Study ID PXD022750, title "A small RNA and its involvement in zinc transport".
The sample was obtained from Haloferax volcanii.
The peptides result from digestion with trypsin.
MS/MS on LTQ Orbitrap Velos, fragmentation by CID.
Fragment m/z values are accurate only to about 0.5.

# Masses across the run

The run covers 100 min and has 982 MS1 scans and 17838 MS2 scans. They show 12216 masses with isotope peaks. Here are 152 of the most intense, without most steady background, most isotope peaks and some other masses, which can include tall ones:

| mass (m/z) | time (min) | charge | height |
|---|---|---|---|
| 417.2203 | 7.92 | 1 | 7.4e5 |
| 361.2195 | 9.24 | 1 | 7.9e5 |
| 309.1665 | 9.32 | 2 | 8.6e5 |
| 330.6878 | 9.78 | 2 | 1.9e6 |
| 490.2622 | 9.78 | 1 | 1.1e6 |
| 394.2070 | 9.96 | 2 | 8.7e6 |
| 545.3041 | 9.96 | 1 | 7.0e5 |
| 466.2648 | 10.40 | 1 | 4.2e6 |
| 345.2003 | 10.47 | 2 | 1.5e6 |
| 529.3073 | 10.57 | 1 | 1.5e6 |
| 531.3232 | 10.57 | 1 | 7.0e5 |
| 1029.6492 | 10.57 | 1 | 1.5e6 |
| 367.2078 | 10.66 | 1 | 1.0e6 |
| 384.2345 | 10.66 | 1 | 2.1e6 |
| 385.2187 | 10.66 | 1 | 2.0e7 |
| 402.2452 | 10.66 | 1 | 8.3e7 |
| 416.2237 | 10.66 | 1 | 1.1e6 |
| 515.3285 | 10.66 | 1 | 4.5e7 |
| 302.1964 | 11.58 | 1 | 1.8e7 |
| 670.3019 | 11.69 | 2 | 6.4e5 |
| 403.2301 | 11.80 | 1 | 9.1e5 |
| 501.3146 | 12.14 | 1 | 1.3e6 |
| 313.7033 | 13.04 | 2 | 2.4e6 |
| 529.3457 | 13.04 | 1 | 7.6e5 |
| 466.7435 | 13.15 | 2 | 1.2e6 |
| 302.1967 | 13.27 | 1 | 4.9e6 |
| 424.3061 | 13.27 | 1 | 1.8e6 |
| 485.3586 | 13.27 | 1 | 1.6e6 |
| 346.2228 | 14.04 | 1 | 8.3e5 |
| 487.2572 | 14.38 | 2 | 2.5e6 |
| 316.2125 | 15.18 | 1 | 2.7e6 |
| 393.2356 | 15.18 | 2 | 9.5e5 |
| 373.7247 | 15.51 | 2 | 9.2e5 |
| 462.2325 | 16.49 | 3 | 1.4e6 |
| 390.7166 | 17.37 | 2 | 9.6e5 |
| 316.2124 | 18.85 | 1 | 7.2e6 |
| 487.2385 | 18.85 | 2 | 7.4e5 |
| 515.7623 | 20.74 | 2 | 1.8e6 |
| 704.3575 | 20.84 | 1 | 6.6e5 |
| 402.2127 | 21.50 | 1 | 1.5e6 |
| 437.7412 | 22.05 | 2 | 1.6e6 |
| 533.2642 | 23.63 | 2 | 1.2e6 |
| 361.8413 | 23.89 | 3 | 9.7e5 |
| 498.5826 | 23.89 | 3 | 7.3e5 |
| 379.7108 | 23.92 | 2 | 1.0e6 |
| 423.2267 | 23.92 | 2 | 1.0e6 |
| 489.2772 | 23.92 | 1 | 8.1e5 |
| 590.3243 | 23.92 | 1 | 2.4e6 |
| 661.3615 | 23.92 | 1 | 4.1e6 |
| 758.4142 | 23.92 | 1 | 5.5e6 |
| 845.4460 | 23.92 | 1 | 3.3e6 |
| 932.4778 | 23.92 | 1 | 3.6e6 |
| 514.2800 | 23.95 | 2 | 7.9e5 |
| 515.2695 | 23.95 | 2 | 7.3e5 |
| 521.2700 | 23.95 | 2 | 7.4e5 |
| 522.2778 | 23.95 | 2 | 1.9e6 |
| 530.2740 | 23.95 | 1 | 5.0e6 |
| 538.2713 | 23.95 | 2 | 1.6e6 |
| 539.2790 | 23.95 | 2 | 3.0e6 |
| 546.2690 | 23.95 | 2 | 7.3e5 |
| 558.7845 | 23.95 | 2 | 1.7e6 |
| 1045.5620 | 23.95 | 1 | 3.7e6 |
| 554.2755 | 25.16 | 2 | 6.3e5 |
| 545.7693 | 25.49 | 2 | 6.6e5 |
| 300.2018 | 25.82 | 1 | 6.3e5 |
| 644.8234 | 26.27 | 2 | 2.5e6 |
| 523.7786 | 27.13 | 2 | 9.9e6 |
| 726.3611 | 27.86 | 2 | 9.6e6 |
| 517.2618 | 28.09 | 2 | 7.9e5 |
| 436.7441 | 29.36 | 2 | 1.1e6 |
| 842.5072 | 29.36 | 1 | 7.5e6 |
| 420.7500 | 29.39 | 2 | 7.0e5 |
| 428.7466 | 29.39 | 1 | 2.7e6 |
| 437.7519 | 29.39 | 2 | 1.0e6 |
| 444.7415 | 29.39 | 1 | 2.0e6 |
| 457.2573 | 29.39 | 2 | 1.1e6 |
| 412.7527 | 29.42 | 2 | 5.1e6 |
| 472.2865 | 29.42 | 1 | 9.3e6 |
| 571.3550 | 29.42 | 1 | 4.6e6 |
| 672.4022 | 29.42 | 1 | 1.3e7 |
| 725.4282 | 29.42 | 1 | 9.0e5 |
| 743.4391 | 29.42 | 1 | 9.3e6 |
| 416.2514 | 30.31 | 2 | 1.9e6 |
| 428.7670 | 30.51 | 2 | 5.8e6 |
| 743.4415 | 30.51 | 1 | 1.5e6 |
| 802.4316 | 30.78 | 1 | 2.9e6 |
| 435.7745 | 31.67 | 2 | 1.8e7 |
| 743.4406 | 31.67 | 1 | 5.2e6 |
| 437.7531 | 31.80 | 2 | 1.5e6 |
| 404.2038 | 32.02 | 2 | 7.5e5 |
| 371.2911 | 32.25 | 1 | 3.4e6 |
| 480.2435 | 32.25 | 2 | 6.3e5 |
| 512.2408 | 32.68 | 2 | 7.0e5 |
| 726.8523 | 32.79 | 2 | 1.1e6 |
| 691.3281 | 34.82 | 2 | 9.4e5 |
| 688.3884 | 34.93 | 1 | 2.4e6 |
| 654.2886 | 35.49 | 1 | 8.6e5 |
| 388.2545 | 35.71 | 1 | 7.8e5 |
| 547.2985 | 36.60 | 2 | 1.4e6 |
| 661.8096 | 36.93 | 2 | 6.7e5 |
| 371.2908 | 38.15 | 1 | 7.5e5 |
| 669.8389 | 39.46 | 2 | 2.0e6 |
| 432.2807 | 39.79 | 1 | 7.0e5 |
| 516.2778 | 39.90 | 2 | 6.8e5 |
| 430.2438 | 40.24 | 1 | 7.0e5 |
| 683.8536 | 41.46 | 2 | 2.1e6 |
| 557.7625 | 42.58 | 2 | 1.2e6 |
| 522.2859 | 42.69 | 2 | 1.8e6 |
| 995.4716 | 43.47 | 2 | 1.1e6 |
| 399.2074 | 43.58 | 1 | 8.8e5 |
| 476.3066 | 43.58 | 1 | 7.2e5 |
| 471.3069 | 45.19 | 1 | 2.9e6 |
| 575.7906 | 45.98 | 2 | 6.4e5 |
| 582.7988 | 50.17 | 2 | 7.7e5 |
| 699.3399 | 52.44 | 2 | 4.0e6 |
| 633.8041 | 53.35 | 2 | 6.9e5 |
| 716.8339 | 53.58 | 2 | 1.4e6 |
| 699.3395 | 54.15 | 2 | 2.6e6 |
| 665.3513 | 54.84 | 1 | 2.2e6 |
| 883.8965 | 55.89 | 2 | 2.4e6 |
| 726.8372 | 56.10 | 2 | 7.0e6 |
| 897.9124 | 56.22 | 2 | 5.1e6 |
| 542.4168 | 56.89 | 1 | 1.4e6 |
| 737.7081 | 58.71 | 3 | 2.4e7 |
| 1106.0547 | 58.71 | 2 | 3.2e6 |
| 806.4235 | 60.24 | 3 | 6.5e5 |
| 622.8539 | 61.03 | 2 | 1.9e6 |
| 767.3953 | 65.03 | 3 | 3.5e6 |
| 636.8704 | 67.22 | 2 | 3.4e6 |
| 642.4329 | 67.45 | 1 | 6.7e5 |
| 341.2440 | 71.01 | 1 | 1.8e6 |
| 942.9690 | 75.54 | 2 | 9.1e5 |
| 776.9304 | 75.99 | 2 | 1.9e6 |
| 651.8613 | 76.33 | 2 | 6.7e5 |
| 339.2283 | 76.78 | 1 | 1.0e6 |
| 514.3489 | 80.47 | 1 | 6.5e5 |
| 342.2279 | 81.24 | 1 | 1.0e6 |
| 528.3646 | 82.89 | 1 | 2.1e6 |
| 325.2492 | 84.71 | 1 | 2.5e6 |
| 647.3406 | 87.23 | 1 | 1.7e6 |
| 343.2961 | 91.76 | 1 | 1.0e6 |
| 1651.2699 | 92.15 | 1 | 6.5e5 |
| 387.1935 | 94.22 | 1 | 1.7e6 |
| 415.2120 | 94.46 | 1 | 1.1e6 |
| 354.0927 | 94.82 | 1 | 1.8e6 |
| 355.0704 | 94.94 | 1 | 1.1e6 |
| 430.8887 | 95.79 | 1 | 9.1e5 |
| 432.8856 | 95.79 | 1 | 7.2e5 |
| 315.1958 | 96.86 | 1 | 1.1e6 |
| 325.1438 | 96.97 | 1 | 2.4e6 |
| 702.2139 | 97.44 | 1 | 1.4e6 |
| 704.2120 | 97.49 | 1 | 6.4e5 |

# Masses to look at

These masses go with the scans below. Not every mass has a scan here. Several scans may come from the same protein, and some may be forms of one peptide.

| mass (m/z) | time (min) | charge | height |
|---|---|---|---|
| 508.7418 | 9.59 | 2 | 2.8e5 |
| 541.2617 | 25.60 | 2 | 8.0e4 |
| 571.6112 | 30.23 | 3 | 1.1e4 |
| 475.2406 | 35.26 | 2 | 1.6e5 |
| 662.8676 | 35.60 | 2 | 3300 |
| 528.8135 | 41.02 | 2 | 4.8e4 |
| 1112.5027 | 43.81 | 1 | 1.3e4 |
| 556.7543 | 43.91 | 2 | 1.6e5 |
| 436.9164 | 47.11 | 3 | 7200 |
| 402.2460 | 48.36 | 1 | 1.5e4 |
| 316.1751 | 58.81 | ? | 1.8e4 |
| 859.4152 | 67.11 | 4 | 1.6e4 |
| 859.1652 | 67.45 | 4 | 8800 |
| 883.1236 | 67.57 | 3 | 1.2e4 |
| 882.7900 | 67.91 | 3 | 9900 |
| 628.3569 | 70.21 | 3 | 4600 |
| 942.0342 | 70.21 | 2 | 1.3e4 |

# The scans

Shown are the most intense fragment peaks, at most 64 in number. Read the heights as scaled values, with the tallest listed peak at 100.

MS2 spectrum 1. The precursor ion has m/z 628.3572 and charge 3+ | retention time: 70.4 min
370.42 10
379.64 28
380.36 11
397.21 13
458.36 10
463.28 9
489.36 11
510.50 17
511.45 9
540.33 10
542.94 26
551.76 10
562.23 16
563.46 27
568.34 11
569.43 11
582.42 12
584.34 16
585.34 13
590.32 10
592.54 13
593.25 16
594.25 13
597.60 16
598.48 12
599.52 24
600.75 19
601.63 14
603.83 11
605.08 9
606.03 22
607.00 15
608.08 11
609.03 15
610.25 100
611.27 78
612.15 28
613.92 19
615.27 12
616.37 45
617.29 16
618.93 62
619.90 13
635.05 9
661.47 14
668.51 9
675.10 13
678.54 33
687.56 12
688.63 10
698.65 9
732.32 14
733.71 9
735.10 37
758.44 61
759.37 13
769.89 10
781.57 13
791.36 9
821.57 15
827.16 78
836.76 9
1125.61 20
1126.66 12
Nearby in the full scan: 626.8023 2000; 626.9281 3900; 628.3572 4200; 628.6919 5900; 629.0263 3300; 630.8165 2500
Ranked matches:
1. VIALLSALGEGTPATSINR, 0.99
From: acetyl-CoA C-acyltransferase (JK351_12585, A0A8T5CQA1)
Peak identities: 397.21 is b4, 489.36 is y4, 510.50 is b5, 551.76 is y11^2, 563.46 is b12^2, 590.32 is y5, 597.60 is b6, 661.47 is y6, 668.51 is b7, 678.54 is y14-H2O^2, 687.56 is y14^2, 735.10 is y15-H2O^2, 758.44 is y7, 759.37 is y7 13C, 781.57 is b8, 827.16 is y17-H2O^2, 1125.61 is b12, 1126.66 is b12 13C

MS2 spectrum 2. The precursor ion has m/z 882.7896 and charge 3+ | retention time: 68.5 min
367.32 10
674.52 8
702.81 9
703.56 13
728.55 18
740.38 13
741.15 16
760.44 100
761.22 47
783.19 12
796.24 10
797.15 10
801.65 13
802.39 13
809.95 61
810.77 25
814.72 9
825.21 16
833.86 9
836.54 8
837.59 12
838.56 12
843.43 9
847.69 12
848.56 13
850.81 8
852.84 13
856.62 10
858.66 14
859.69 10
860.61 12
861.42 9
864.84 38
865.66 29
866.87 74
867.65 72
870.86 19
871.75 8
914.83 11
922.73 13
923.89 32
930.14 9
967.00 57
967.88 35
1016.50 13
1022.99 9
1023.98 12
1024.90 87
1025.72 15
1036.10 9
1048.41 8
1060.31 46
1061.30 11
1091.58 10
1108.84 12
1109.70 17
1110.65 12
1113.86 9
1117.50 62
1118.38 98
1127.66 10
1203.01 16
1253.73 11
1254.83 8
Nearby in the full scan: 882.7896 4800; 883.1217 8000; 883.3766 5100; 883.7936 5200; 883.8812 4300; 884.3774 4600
Ranked matches:
1. ELGIDADSLNVN(deam)GGAIALGHPLGASGAR, 0.85
From: acetyl-CoA C-acyltransferase (JK351_12585, A0A8T5CQA1)
Peak identities: 674.52 is y15^2, 728.55 is y8, 760.44 is y17^2, 802.39 is y26^3, 809.95 is y18^2, 847.69 is y9-H2O, 848.56 is y9-NH3, 866.87 is y19^2, 914.83 is y20-H2O^2 or b9, 922.73 is y10, 923.89 is y20^2, 967.00 is y21^2, 1024.90 is y22^2, 1060.31 is y23^2, 1109.70 is b11-H2O, 1110.65 is b11-H2O 13C, 1117.50 is y24^2, 1127.66 is b11, 1203.01 is y26^2

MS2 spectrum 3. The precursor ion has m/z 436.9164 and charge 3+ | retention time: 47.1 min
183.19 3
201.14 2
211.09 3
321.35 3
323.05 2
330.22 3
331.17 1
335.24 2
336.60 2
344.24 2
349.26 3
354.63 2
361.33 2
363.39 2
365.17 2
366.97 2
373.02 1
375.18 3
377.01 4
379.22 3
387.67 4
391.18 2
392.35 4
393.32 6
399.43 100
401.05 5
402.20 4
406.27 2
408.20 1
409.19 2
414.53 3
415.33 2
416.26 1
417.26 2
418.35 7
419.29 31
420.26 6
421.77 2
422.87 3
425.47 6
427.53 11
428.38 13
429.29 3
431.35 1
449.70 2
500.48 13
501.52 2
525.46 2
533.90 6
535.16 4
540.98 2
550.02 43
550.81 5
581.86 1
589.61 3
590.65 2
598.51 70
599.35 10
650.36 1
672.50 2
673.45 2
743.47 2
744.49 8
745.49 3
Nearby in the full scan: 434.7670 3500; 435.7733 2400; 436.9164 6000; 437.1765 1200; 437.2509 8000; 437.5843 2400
Ranked matches:
1. LPVTLIHEMQK, 0.99
From: acetyl-CoA C-acyltransferase (JK351_12585, A0A8T5CQA1)
Peak identities: 183.19 is a2, 211.09 is b2, 399.43 is y10^3, 500.48 is y8^2, 535.16 is y4, 550.02 is y9^2, 598.51 is y10^2

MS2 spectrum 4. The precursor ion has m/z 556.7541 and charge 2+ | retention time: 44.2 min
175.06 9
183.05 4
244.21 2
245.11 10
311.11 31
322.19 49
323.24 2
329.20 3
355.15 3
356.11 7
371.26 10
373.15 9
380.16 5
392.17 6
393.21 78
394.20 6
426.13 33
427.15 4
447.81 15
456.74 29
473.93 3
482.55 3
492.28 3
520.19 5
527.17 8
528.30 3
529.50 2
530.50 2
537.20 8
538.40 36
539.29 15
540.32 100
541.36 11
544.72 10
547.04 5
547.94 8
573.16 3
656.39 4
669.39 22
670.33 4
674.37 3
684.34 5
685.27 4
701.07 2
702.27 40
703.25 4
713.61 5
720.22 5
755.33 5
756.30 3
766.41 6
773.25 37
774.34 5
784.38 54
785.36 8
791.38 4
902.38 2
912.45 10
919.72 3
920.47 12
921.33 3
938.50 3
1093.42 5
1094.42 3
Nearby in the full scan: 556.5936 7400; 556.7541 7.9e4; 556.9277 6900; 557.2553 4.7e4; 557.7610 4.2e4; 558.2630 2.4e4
Ranked matches:
1. EAQDEFAFR, 0.99
From: acetyl-CoA C-acyltransferase (JK351_12585, A0A8T5CQA1)
Peak identities: 175.06 is y1, 183.05 is b2-H2O, 311.11 is b3-H2O, 322.19 is y2, 329.20 is b3, 393.21 is y3, 394.20 is y3 13C, 426.13 is b4-H2O, 447.81 is y7-H2O^2, 456.74 is y7^2, 492.28 is y8^2, 540.32 is y4, 541.36 is y4 13C, 547.94 is precursor-H2O^2, 573.16 is b5, 669.39 is y5, 670.33 is y5 13C, 702.27 is b6-H2O, 720.22 is b6, 766.41 is y6-H2O, 773.25 is b7-H2O, 784.38 is y6, 785.36 is y6 13C, 791.38 is b7, 912.45 is y7, 920.47 is b8-H2O, 938.50 is b8

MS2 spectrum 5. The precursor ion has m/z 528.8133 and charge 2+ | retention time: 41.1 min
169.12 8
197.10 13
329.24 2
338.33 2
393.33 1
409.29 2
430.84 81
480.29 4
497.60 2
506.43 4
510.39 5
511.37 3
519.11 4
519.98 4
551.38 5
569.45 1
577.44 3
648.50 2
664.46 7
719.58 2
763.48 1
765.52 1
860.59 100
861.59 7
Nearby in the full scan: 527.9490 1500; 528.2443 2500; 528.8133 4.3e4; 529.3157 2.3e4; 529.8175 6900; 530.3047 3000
Ranked matches:
1. PVPVIAAAYR, 0.99
From: acetyl-CoA C-acyltransferase (JK351_12585, A0A8T5CQA1)
Peak identities: 169.12 is a2, 197.10 is b2, 338.33 is y2, 393.33 is b4, 409.29 is y3, 430.84 is y8^2, 480.29 is y4, 506.43 is b5, 519.98 is precursor-H2O^2, 551.38 is y5, 577.44 is b6, 648.50 is b7, 664.46 is y6, 719.58 is b8, 860.59 is y8, 861.59 is y8 13C

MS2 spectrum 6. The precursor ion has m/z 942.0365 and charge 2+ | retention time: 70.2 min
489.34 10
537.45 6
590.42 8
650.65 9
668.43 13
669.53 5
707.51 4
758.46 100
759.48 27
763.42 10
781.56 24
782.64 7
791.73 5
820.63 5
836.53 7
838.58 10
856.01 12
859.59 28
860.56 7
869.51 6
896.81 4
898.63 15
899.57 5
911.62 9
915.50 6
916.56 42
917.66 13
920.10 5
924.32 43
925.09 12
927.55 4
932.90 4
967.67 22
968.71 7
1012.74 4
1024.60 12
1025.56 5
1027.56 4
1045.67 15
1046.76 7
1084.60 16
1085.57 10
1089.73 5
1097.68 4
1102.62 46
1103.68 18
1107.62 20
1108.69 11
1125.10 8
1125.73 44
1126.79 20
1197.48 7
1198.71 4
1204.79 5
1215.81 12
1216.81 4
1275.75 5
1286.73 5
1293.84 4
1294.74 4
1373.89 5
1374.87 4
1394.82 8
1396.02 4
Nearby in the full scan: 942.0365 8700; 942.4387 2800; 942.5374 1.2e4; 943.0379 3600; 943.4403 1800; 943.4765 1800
The same neutral mass as scan 1, at another charge and at about the same time. Recurring here: that scan's b7, b8, b12, y4, y5 and y7.
Ranked matches:
1. VIALLSALGEGTPATSINR, 0.99
From: acetyl-CoA C-acyltransferase (JK351_12585, A0A8T5CQA1)
Peak identities: 489.34 is y4, 590.42 is y5, 668.43 is b7, 669.53 is b7 13C, 758.46 is y7, 759.48 is y7 13C, 781.56 is b8, 782.64 is b8 13C, 820.63 is b9-H2O, 838.58 is b9, 859.59 is y8, 860.56 is y8 13C, 898.63 is y9-H2O, 916.56 is y9, 917.66 is y9 13C, 967.67 is b10, 968.71 is b10 13C, 1024.60 is b11, 1025.56 is b11 13C, 1027.56 is y10-H2O, 1045.67 is y10, 1046.76 is y10 13C, 1084.60 is y11-H2O, 1097.68 is a12, 1102.62 is y11, 1103.68 is y11 13C, 1107.62 is b12-H2O, 1108.69 is b12-H2O 13C, 1125.73 is b12, 1126.79 is b12 13C, 1204.79 is b13-H2O, 1215.81 is y12, 1216.81 is y12 13C, 1275.75 is b14-H2O, 1286.73 is y13, 1293.84 is b14, 1294.74 is b14 13C, 1373.89 is y14, 1374.87 is y14 13C, 1394.82 is b15, 1396.02 is b15 13C

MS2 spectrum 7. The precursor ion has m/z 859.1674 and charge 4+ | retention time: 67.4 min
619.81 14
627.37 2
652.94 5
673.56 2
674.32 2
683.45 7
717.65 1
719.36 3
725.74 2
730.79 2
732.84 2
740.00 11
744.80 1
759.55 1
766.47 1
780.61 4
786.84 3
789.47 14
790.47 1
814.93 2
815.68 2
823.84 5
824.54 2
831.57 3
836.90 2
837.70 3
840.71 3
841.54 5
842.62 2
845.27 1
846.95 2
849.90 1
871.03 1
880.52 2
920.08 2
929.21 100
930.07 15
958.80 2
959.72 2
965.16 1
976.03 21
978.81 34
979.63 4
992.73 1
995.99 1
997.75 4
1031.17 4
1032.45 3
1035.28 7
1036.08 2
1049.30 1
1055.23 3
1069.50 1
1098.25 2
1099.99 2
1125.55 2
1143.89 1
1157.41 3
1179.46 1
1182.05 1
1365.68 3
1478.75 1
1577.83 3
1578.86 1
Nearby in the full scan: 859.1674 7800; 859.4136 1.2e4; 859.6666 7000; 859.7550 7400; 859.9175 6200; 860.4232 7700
Ranked matches:
1. AAEATDSGRFDDEIVPIETADGVVTEDEGIRR, 0.90
From: acetyl-CoA C-acyltransferase (JK351_12585, A0A8T5CQA1)
Peak identities: 619.81 is y17^3, 683.45 is b13^2, 740.00 is b14^2, 789.47 is b15^2, 823.84 is y15^2, 929.21 is y17^2, 978.81 is y18^2, 1035.28 is y19^2, 1157.41 is y21^2, 1365.68 is b13, 1577.83 is b15, 1578.86 is b15 13C

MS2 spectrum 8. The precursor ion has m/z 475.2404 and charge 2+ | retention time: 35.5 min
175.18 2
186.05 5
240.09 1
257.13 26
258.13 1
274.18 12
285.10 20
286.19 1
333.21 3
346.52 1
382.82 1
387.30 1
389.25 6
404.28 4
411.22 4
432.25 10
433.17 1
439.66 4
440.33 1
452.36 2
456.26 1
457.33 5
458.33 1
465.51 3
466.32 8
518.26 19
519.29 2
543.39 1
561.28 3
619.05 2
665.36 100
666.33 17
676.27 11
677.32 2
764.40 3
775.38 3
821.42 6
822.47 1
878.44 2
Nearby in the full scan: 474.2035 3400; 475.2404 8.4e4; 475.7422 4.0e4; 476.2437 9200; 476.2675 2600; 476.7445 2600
Ranked matches:
1. AGGVFEDVR, 0.99
From: acetyl-CoA C-acyltransferase (JK351_12585, A0A8T5CQA1)
Peak identities: 186.05 is b3, 257.13 is y2-NH3 or a4, 274.18 is y2, 285.10 is b4, 333.21 is y5^2, 389.25 is y3, 404.28 is a5, 411.22 is y7^2, 432.25 is b5, 433.17 is b5 13C, 439.66 is y8^2, 466.32 is precursor-H2O^2, 518.26 is y4, 519.29 is y4 13C, 561.28 is b6, 665.36 is y5, 666.33 is y5 13C, 676.27 is b7, 677.32 is b7 13C, 764.40 is y6, 775.38 is b8, 821.42 is y7, 822.47 is y7 13C

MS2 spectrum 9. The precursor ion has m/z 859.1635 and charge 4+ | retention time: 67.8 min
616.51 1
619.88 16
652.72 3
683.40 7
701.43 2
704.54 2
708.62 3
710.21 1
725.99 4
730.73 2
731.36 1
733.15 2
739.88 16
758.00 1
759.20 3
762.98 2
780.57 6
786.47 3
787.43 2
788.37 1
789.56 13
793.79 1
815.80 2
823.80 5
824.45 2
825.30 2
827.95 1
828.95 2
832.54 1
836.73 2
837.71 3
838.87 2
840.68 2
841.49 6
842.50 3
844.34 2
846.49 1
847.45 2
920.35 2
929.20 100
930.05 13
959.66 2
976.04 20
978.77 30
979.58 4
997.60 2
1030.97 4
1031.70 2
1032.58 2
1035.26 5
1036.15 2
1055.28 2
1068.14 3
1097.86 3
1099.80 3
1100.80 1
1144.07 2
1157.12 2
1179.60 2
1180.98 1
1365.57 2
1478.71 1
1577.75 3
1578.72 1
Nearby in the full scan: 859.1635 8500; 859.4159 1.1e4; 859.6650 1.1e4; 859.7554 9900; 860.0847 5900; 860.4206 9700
The same precursor as scan 7 and at about the same time. Shared peaks include scan 7's b13^2, b14^2, b15, b15^2, y17^2, y17^3, y18^2 and y19^2.
Ranked matches:
1. AAEATDSGRFDDEIVPIETADGVVTEDEGIRR, 0.90
From: acetyl-CoA C-acyltransferase (JK351_12585, A0A8T5CQA1)
Peak identities: 619.88 is y17^3, 683.40 is b13^2, 739.88 is b14^2, 789.56 is b15^2, 841.49 is b9-H2O, 842.50 is b9-H2O 13C, 929.20 is y17^2, 978.77 is y18^2, 1035.26 is y19^2, 1099.80 is y20^2, 1365.57 is b13, 1577.75 is b15, 1578.72 is b15 13C

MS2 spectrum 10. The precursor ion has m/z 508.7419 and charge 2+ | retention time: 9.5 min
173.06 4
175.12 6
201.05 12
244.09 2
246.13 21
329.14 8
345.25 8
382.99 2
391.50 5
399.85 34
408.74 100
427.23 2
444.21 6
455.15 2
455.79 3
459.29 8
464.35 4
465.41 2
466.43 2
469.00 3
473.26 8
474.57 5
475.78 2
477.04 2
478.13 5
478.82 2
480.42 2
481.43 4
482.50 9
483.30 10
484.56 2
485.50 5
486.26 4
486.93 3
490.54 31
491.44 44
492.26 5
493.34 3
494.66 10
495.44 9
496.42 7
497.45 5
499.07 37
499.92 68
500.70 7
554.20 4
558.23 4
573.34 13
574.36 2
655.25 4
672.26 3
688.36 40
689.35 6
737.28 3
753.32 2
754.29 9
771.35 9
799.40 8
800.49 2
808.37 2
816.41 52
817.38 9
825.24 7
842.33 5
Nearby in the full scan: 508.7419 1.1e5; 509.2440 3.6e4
Ranked matches:
1. AEQDNNVAR, 0.99
From: acetyl-CoA C-acyltransferase (JK351_12585, A0A8T5CQA1)
Peak identities: 173.06 is a2, 175.12 is y1, 201.05 is b2, 246.13 is y2, 329.14 is b3, 345.25 is y3, 399.85 is y7-H2O^2, 408.74 is y7^2, 444.21 is b4, 459.29 is y4, 473.26 is y8^2, 499.92 is precursor-H2O^2, 558.23 is b5, 573.34 is y5, 574.36 is y5 13C, 655.25 is b6-NH3, 672.26 is b6, 688.36 is y6, 689.35 is y6 13C, 753.32 is b7-H2O, 754.29 is b7-NH3, 771.35 is b7, 799.40 is y7-NH3, 800.49 is y7-NH3 13C, 816.41 is y7, 817.38 is y7 13C, 842.33 is b8

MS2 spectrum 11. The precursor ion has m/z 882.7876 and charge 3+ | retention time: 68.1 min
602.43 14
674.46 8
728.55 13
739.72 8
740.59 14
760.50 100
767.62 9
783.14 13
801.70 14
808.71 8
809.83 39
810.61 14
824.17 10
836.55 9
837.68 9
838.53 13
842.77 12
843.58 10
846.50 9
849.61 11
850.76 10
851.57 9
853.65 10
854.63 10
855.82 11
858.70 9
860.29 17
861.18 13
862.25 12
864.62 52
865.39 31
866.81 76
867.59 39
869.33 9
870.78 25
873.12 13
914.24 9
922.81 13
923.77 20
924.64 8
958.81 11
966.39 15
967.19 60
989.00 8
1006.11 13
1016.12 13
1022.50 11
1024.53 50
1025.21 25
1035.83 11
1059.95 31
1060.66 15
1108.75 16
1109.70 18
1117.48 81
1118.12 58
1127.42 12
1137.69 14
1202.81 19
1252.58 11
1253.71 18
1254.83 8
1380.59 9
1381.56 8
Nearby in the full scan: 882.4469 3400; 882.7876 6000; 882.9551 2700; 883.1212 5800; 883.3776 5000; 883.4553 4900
The same precursor as scan 2 and at about the same time. The peaks in common include scan 2's y18^2, y19^2, y20^2, y21^2, y22^2, y23^2, y24^2 and y26^2.
Ranked matches:
1. ELGIDADSLNVN(deam)GGAIALGHPLGASGAR, 0.90
From: acetyl-CoA C-acyltransferase (JK351_12585, A0A8T5CQA1)
Peak identities: 674.46 is y15^2, 728.55 is y8, 760.50 is y17^2, 809.83 is y18^2, 866.81 is y19^2, 923.77 is y20^2, 967.19 is y21^2, 1024.53 is y22^2, 1059.95 is y23^2, 1117.48 is y24^2, 1127.42 is b11, 1202.81 is y26^2

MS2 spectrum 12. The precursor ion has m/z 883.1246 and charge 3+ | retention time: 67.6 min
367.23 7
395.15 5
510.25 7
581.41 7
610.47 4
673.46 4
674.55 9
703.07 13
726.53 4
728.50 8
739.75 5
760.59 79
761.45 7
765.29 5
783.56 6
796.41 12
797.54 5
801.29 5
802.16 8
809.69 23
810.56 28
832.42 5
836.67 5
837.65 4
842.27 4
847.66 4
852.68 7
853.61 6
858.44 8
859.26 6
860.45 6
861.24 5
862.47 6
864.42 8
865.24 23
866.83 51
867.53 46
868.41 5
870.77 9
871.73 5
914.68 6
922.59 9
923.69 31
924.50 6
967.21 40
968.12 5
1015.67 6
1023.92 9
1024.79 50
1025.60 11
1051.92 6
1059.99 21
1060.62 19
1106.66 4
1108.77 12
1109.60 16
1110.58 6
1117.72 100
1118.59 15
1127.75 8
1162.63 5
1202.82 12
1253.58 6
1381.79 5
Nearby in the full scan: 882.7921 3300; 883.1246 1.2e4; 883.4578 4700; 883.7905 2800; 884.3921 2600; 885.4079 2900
Ranked matches:
1. ELGIDADSLNVN(deam)GGAIALGHPLGASGAR picked at isotope +1, 0.90
From: acetyl-CoA C-acyltransferase (JK351_12585, A0A8T5CQA1)
Peak identities: 510.25 is b5-H2O, 581.41 is b6-H2O, 674.55 is y15^2, 703.07 is y16^2, 728.50 is y8, 760.59 is y17^2, 858.44 is y19-H2O^2 or y19-NH3^2, 866.83 is y19^2, 922.59 is y10, 923.69 is y20^2, 967.21 is y21^2, 1024.79 is y22^2, 1059.99 is y23^2, 1106.66 is y12, 1108.77 is y24-H2O^2, 1109.60 is b11-H2O, 1117.72 is y24^2, 1127.75 is b11, 1202.82 is y26^2 or y13-NH3

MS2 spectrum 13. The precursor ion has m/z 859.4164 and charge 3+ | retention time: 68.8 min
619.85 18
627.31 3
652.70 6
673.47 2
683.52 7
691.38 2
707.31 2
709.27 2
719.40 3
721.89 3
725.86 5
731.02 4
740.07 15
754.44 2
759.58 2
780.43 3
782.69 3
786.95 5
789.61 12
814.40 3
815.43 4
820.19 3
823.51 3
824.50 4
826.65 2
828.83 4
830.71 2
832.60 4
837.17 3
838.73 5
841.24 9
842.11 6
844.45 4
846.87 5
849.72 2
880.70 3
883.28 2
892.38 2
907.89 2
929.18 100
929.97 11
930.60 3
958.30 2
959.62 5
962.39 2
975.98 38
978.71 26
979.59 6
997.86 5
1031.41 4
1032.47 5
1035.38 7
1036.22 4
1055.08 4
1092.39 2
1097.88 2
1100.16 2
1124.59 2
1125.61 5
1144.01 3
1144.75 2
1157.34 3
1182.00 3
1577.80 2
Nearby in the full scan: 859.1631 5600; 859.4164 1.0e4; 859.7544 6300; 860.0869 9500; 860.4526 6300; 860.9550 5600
Ranked matches: unknown

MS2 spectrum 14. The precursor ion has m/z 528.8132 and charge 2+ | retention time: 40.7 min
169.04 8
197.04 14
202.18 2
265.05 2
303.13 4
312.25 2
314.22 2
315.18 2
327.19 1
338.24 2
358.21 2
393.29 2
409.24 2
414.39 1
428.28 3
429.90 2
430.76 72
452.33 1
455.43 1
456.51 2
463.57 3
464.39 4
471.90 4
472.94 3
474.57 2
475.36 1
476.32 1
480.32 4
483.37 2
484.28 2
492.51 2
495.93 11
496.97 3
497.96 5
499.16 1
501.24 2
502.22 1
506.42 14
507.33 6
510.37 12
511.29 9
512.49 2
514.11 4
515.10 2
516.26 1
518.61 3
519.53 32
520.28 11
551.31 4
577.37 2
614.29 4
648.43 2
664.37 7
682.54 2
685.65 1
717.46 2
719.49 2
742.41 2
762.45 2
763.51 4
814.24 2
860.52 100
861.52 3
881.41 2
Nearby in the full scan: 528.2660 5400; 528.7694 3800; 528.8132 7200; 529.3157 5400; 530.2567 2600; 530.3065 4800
Same precursor as scan 5 and at about the same time. Recurring here: scan 5's b6, y2, y3, y4, y5, y6, y8 and y8^2.
Ranked matches:
1. PVPVIAAAYR, 0.99
From: acetyl-CoA C-acyltransferase (JK351_12585, A0A8T5CQA1)
Peak identities: 197.04 is b2, 338.24 is y2, 393.29 is b4, 409.24 is y3, 430.76 is y8^2, 480.32 is y4, 506.42 is b5, 507.33 is b5 13C, 519.53 is precursor-H2O^2, 551.31 is y5, 577.37 is b6, 664.37 is y6, 763.51 is y7, 860.52 is y8, 861.52 is y8 13C

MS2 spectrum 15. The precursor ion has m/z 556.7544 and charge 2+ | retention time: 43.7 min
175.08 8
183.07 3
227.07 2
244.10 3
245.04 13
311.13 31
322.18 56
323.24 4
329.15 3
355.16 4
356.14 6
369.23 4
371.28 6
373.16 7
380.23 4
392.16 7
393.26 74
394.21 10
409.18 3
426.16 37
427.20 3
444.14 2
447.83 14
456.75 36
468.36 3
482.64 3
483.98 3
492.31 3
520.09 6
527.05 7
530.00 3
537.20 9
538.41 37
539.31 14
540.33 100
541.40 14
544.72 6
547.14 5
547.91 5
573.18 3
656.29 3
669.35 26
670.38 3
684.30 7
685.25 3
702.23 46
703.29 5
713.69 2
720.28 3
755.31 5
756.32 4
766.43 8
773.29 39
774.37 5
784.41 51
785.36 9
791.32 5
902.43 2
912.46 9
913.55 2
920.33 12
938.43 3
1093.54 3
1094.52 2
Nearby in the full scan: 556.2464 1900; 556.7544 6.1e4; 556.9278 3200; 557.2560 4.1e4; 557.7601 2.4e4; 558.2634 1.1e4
The same precursor as scan 4 and at about the same time. Recurring here: scan 4's y2, y3, y4, y5, y6, y7, y7^2 and y8^2.
Ranked matches:
1. EAQDEFAFR, 0.99
From: acetyl-CoA C-acyltransferase (JK351_12585, A0A8T5CQA1)
Peak identities: 175.08 is y1, 183.07 is b2-H2O, 311.13 is b3-H2O, 322.18 is y2, 329.15 is b3, 393.26 is y3, 394.21 is y3 13C, 426.16 is b4-H2O, 444.14 is b4, 447.83 is y7-H2O^2, 456.75 is y7^2, 492.31 is y8^2, 540.33 is y4, 541.40 is y4 13C, 547.91 is precursor-H2O^2, 573.18 is b5, 669.35 is y5, 670.38 is y5 13C, 702.23 is b6-H2O, 720.28 is b6, 766.43 is y6-H2O, 773.29 is b7-H2O, 784.41 is y6, 785.36 is y6 13C, 791.32 is b7, 912.46 is y7, 913.55 is y7 13C, 920.33 is b8-H2O, 938.43 is b8

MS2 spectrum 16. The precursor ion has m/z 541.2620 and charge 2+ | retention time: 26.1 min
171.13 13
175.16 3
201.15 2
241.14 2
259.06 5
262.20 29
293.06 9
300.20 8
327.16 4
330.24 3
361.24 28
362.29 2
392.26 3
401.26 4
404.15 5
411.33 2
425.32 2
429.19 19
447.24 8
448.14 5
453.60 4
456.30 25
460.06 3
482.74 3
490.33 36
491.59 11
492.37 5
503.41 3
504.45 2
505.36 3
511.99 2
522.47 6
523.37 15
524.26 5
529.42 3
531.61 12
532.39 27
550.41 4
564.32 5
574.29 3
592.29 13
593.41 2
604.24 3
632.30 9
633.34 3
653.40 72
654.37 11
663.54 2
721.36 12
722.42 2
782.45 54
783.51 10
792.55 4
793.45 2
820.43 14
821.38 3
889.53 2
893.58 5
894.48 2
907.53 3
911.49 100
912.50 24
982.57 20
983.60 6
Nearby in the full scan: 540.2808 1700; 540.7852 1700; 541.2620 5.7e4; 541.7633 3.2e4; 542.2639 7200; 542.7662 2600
Ranked matches:
1. VAEEYEVSR, 0.99
From: acetyl-CoA C-acyltransferase (JK351_12585, A0A8T5CQA1)
Peak identities: 171.13 is b2, 175.16 is y1, 262.20 is y2, 300.20 is b3, 361.24 is y3, 362.29 is y3 13C, 401.26 is a4, 411.33 is b4-H2O, 429.19 is b4, 447.24 is y7-H2O^2, 456.30 is y7^2, 490.33 is y4, 532.39 is precursor-H2O^2, 564.32 is a5, 574.29 is b5-H2O, 592.29 is b5, 593.41 is b5 13C, 653.40 is y5, 654.37 is y5 13C, 721.36 is b6, 722.42 is b6 13C, 782.45 is y6, 783.51 is y6 13C, 820.43 is b7, 821.38 is b7 13C, 889.53 is b8-H2O, 907.53 is b8, 911.49 is y7, 912.50 is y7 13C, 982.57 is y8, 983.60 is y8 13C

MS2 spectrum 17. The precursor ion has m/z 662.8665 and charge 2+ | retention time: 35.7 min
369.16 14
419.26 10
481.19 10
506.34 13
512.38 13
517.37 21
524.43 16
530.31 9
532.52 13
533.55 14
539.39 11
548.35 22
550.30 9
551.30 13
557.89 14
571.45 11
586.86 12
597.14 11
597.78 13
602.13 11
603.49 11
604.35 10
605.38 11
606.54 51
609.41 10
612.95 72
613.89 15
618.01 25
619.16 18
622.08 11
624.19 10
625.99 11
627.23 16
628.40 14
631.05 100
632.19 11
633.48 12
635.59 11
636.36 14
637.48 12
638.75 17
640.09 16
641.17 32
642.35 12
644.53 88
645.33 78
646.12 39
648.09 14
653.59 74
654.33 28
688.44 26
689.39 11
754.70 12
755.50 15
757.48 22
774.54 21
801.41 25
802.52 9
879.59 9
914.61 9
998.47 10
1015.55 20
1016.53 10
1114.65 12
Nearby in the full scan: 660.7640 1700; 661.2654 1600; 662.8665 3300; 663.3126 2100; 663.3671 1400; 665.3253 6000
Relative to scan 3, this peptide measures about 15.99 Da heavier. Moved by the same mass, divided by the ion's charge: scan 3's y4 to 551.30, y9^2 to 557.89, y10^2 to 606.54.
Ranked matches:
1. LPVTLIHEM(ox)QK, 0.99
From: acetyl-CoA C-acyltransferase (JK351_12585, A0A8T5CQA1)
Peak identities: 506.34 is b5-H2O, 524.43 is b5, 551.30 is y4, 557.89 is y9^2, 606.54 is y10^2, 653.59 is precursor-H2O^2, 688.44 is y5, 689.39 is y5 13C, 774.54 is b7, 801.41 is y6, 802.52 is y6 13C, 914.61 is y7, 1015.55 is y8, 1016.53 is y8 13C, 1114.65 is y9

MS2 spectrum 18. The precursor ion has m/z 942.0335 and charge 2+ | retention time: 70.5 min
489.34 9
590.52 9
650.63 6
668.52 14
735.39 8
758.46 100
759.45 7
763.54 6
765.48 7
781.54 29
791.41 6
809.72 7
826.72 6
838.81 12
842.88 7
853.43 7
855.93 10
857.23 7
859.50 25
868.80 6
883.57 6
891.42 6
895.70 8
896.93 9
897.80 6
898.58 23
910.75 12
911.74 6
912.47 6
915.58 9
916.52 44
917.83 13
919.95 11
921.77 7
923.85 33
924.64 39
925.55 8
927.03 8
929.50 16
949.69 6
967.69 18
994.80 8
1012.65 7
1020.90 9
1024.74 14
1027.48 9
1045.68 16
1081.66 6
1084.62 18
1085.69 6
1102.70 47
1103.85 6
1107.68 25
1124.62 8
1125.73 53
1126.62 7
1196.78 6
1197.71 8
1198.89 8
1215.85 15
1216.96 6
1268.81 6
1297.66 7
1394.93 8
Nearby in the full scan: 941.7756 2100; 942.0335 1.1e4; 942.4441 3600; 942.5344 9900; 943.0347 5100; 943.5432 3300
Same neutral mass as scan 1, in a different charge state and at about the same time. The peaks in common include scan 1's b7, b8, b12, y4, y5 and y7.
Ranked matches:
1. VIALLSALGEGTPATSINR, 0.90
From: acetyl-CoA C-acyltransferase (JK351_12585, A0A8T5CQA1)
Peak identities: 489.34 is y4, 590.52 is y5, 650.63 is b7-H2O, 668.52 is b7, 758.46 is y7, 759.45 is y7 13C, 763.54 is b8-H2O, 781.54 is b8, 859.50 is y8, 898.58 is y9-H2O, 916.52 is y9, 949.69 is b10-H2O, 967.69 is b10, 1024.74 is b11, 1045.68 is y10, 1084.62 is y11-H2O, 1102.70 is y11, 1103.85 is y11 13C, 1107.68 is b12-H2O, 1125.73 is b12, 1126.62 is b12 13C, 1197.71 is y12-H2O, 1215.85 is y12, 1216.96 is y12 13C, 1268.81 is y13-H2O, 1394.93 is b15

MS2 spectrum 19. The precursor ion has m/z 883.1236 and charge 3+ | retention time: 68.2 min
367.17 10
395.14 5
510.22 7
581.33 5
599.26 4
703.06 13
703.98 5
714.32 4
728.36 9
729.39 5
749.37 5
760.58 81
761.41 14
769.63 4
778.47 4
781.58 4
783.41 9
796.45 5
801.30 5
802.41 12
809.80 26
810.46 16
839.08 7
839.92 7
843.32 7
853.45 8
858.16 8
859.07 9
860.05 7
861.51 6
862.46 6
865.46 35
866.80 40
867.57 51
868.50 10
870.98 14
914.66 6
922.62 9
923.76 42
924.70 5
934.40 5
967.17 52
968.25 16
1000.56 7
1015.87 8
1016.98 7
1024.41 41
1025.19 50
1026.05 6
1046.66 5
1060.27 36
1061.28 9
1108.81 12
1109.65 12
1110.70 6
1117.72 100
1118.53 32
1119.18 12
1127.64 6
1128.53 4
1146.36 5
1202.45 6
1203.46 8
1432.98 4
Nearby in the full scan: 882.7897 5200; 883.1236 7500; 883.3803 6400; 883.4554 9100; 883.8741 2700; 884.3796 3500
Ranked matches:
1. ELGIDADSLNVN(deam)GGAIALGHPLGASGAR picked at isotope +1, 0.90
From: acetyl-CoA C-acyltransferase (JK351_12585, A0A8T5CQA1)
Peak identities: 395.14 is b4-H2O, 510.22 is b5-H2O, 581.33 is b6-H2O, 599.26 is b6, 703.06 is y16^2, 728.36 is y8, 729.39 is y8 13C, 760.58 is y17^2, 783.41 is b8-H2O or y25^3, 801.30 is b8, 802.41 is y26^3, 809.80 is y18^2, 865.46 is y9, 866.80 is y19^2, 922.62 is y10, 923.76 is y20^2, 967.17 is y21^2, 1024.41 is y22^2, 1060.27 is y23^2, 1108.81 is y24-H2O^2, 1117.72 is y24^2, 1127.64 is b11, 1128.53 is b11 13C

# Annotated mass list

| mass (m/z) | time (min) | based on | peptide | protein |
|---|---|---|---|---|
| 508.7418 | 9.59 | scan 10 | AEQDNNVAR | acetyl-CoA C-acyltransferase (A0A8T5CQA1) |
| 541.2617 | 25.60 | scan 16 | VAEEYEVSR | acetyl-CoA C-acyltransferase (A0A8T5CQA1) |
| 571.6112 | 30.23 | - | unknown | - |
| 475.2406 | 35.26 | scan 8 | AGGVFEDVR | acetyl-CoA C-acyltransferase (A0A8T5CQA1) |
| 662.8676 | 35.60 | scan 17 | LPVTLIHEM(ox)QK | acetyl-CoA C-acyltransferase (A0A8T5CQA1) |
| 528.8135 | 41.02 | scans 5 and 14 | PVPVIAAAYR | acetyl-CoA C-acyltransferase (A0A8T5CQA1) |
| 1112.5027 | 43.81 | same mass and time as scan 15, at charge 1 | EAQDEFAFR | acetyl-CoA C-acyltransferase (A0A8T5CQA1) |
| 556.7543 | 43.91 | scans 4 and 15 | EAQDEFAFR | acetyl-CoA C-acyltransferase (A0A8T5CQA1) |
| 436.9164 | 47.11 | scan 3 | LPVTLIHEMQK | acetyl-CoA C-acyltransferase (A0A8T5CQA1) |
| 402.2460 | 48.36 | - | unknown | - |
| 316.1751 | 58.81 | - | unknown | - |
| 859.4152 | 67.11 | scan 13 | unknown | - |
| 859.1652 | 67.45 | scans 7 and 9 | AAEATDSGRFDDEIVPIETADGVVTEDEGIRR | acetyl-CoA C-acyltransferase (A0A8T5CQA1) |
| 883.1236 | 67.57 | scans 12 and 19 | ELGIDADSLNVN(deam)GGAIALGHPLGASGAR picked at isotope +1 | acetyl-CoA C-acyltransferase (A0A8T5CQA1) |
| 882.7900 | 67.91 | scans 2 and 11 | ELGIDADSLNVN(deam)GGAIALGHPLGASGAR | acetyl-CoA C-acyltransferase (A0A8T5CQA1) |
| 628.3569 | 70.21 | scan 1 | VIALLSALGEGTPATSINR | acetyl-CoA C-acyltransferase (A0A8T5CQA1) |
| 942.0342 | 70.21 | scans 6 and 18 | VIALLSALGEGTPATSINR | acetyl-CoA C-acyltransferase (A0A8T5CQA1) |

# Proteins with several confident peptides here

- Scans 1, 2, 3, 4, 5, 6, 7, 8, 9, 10, 11, 12, 14, 15, 16, 17, 18 and 19: 9 peptides of acetyl-CoA C-acyltransferase (JK351_12585, A0A8T5CQA1). These scans cover residues 2-11, 17-25, 60-87, 154-171, 176-207 and 315-353 of its 377 residues.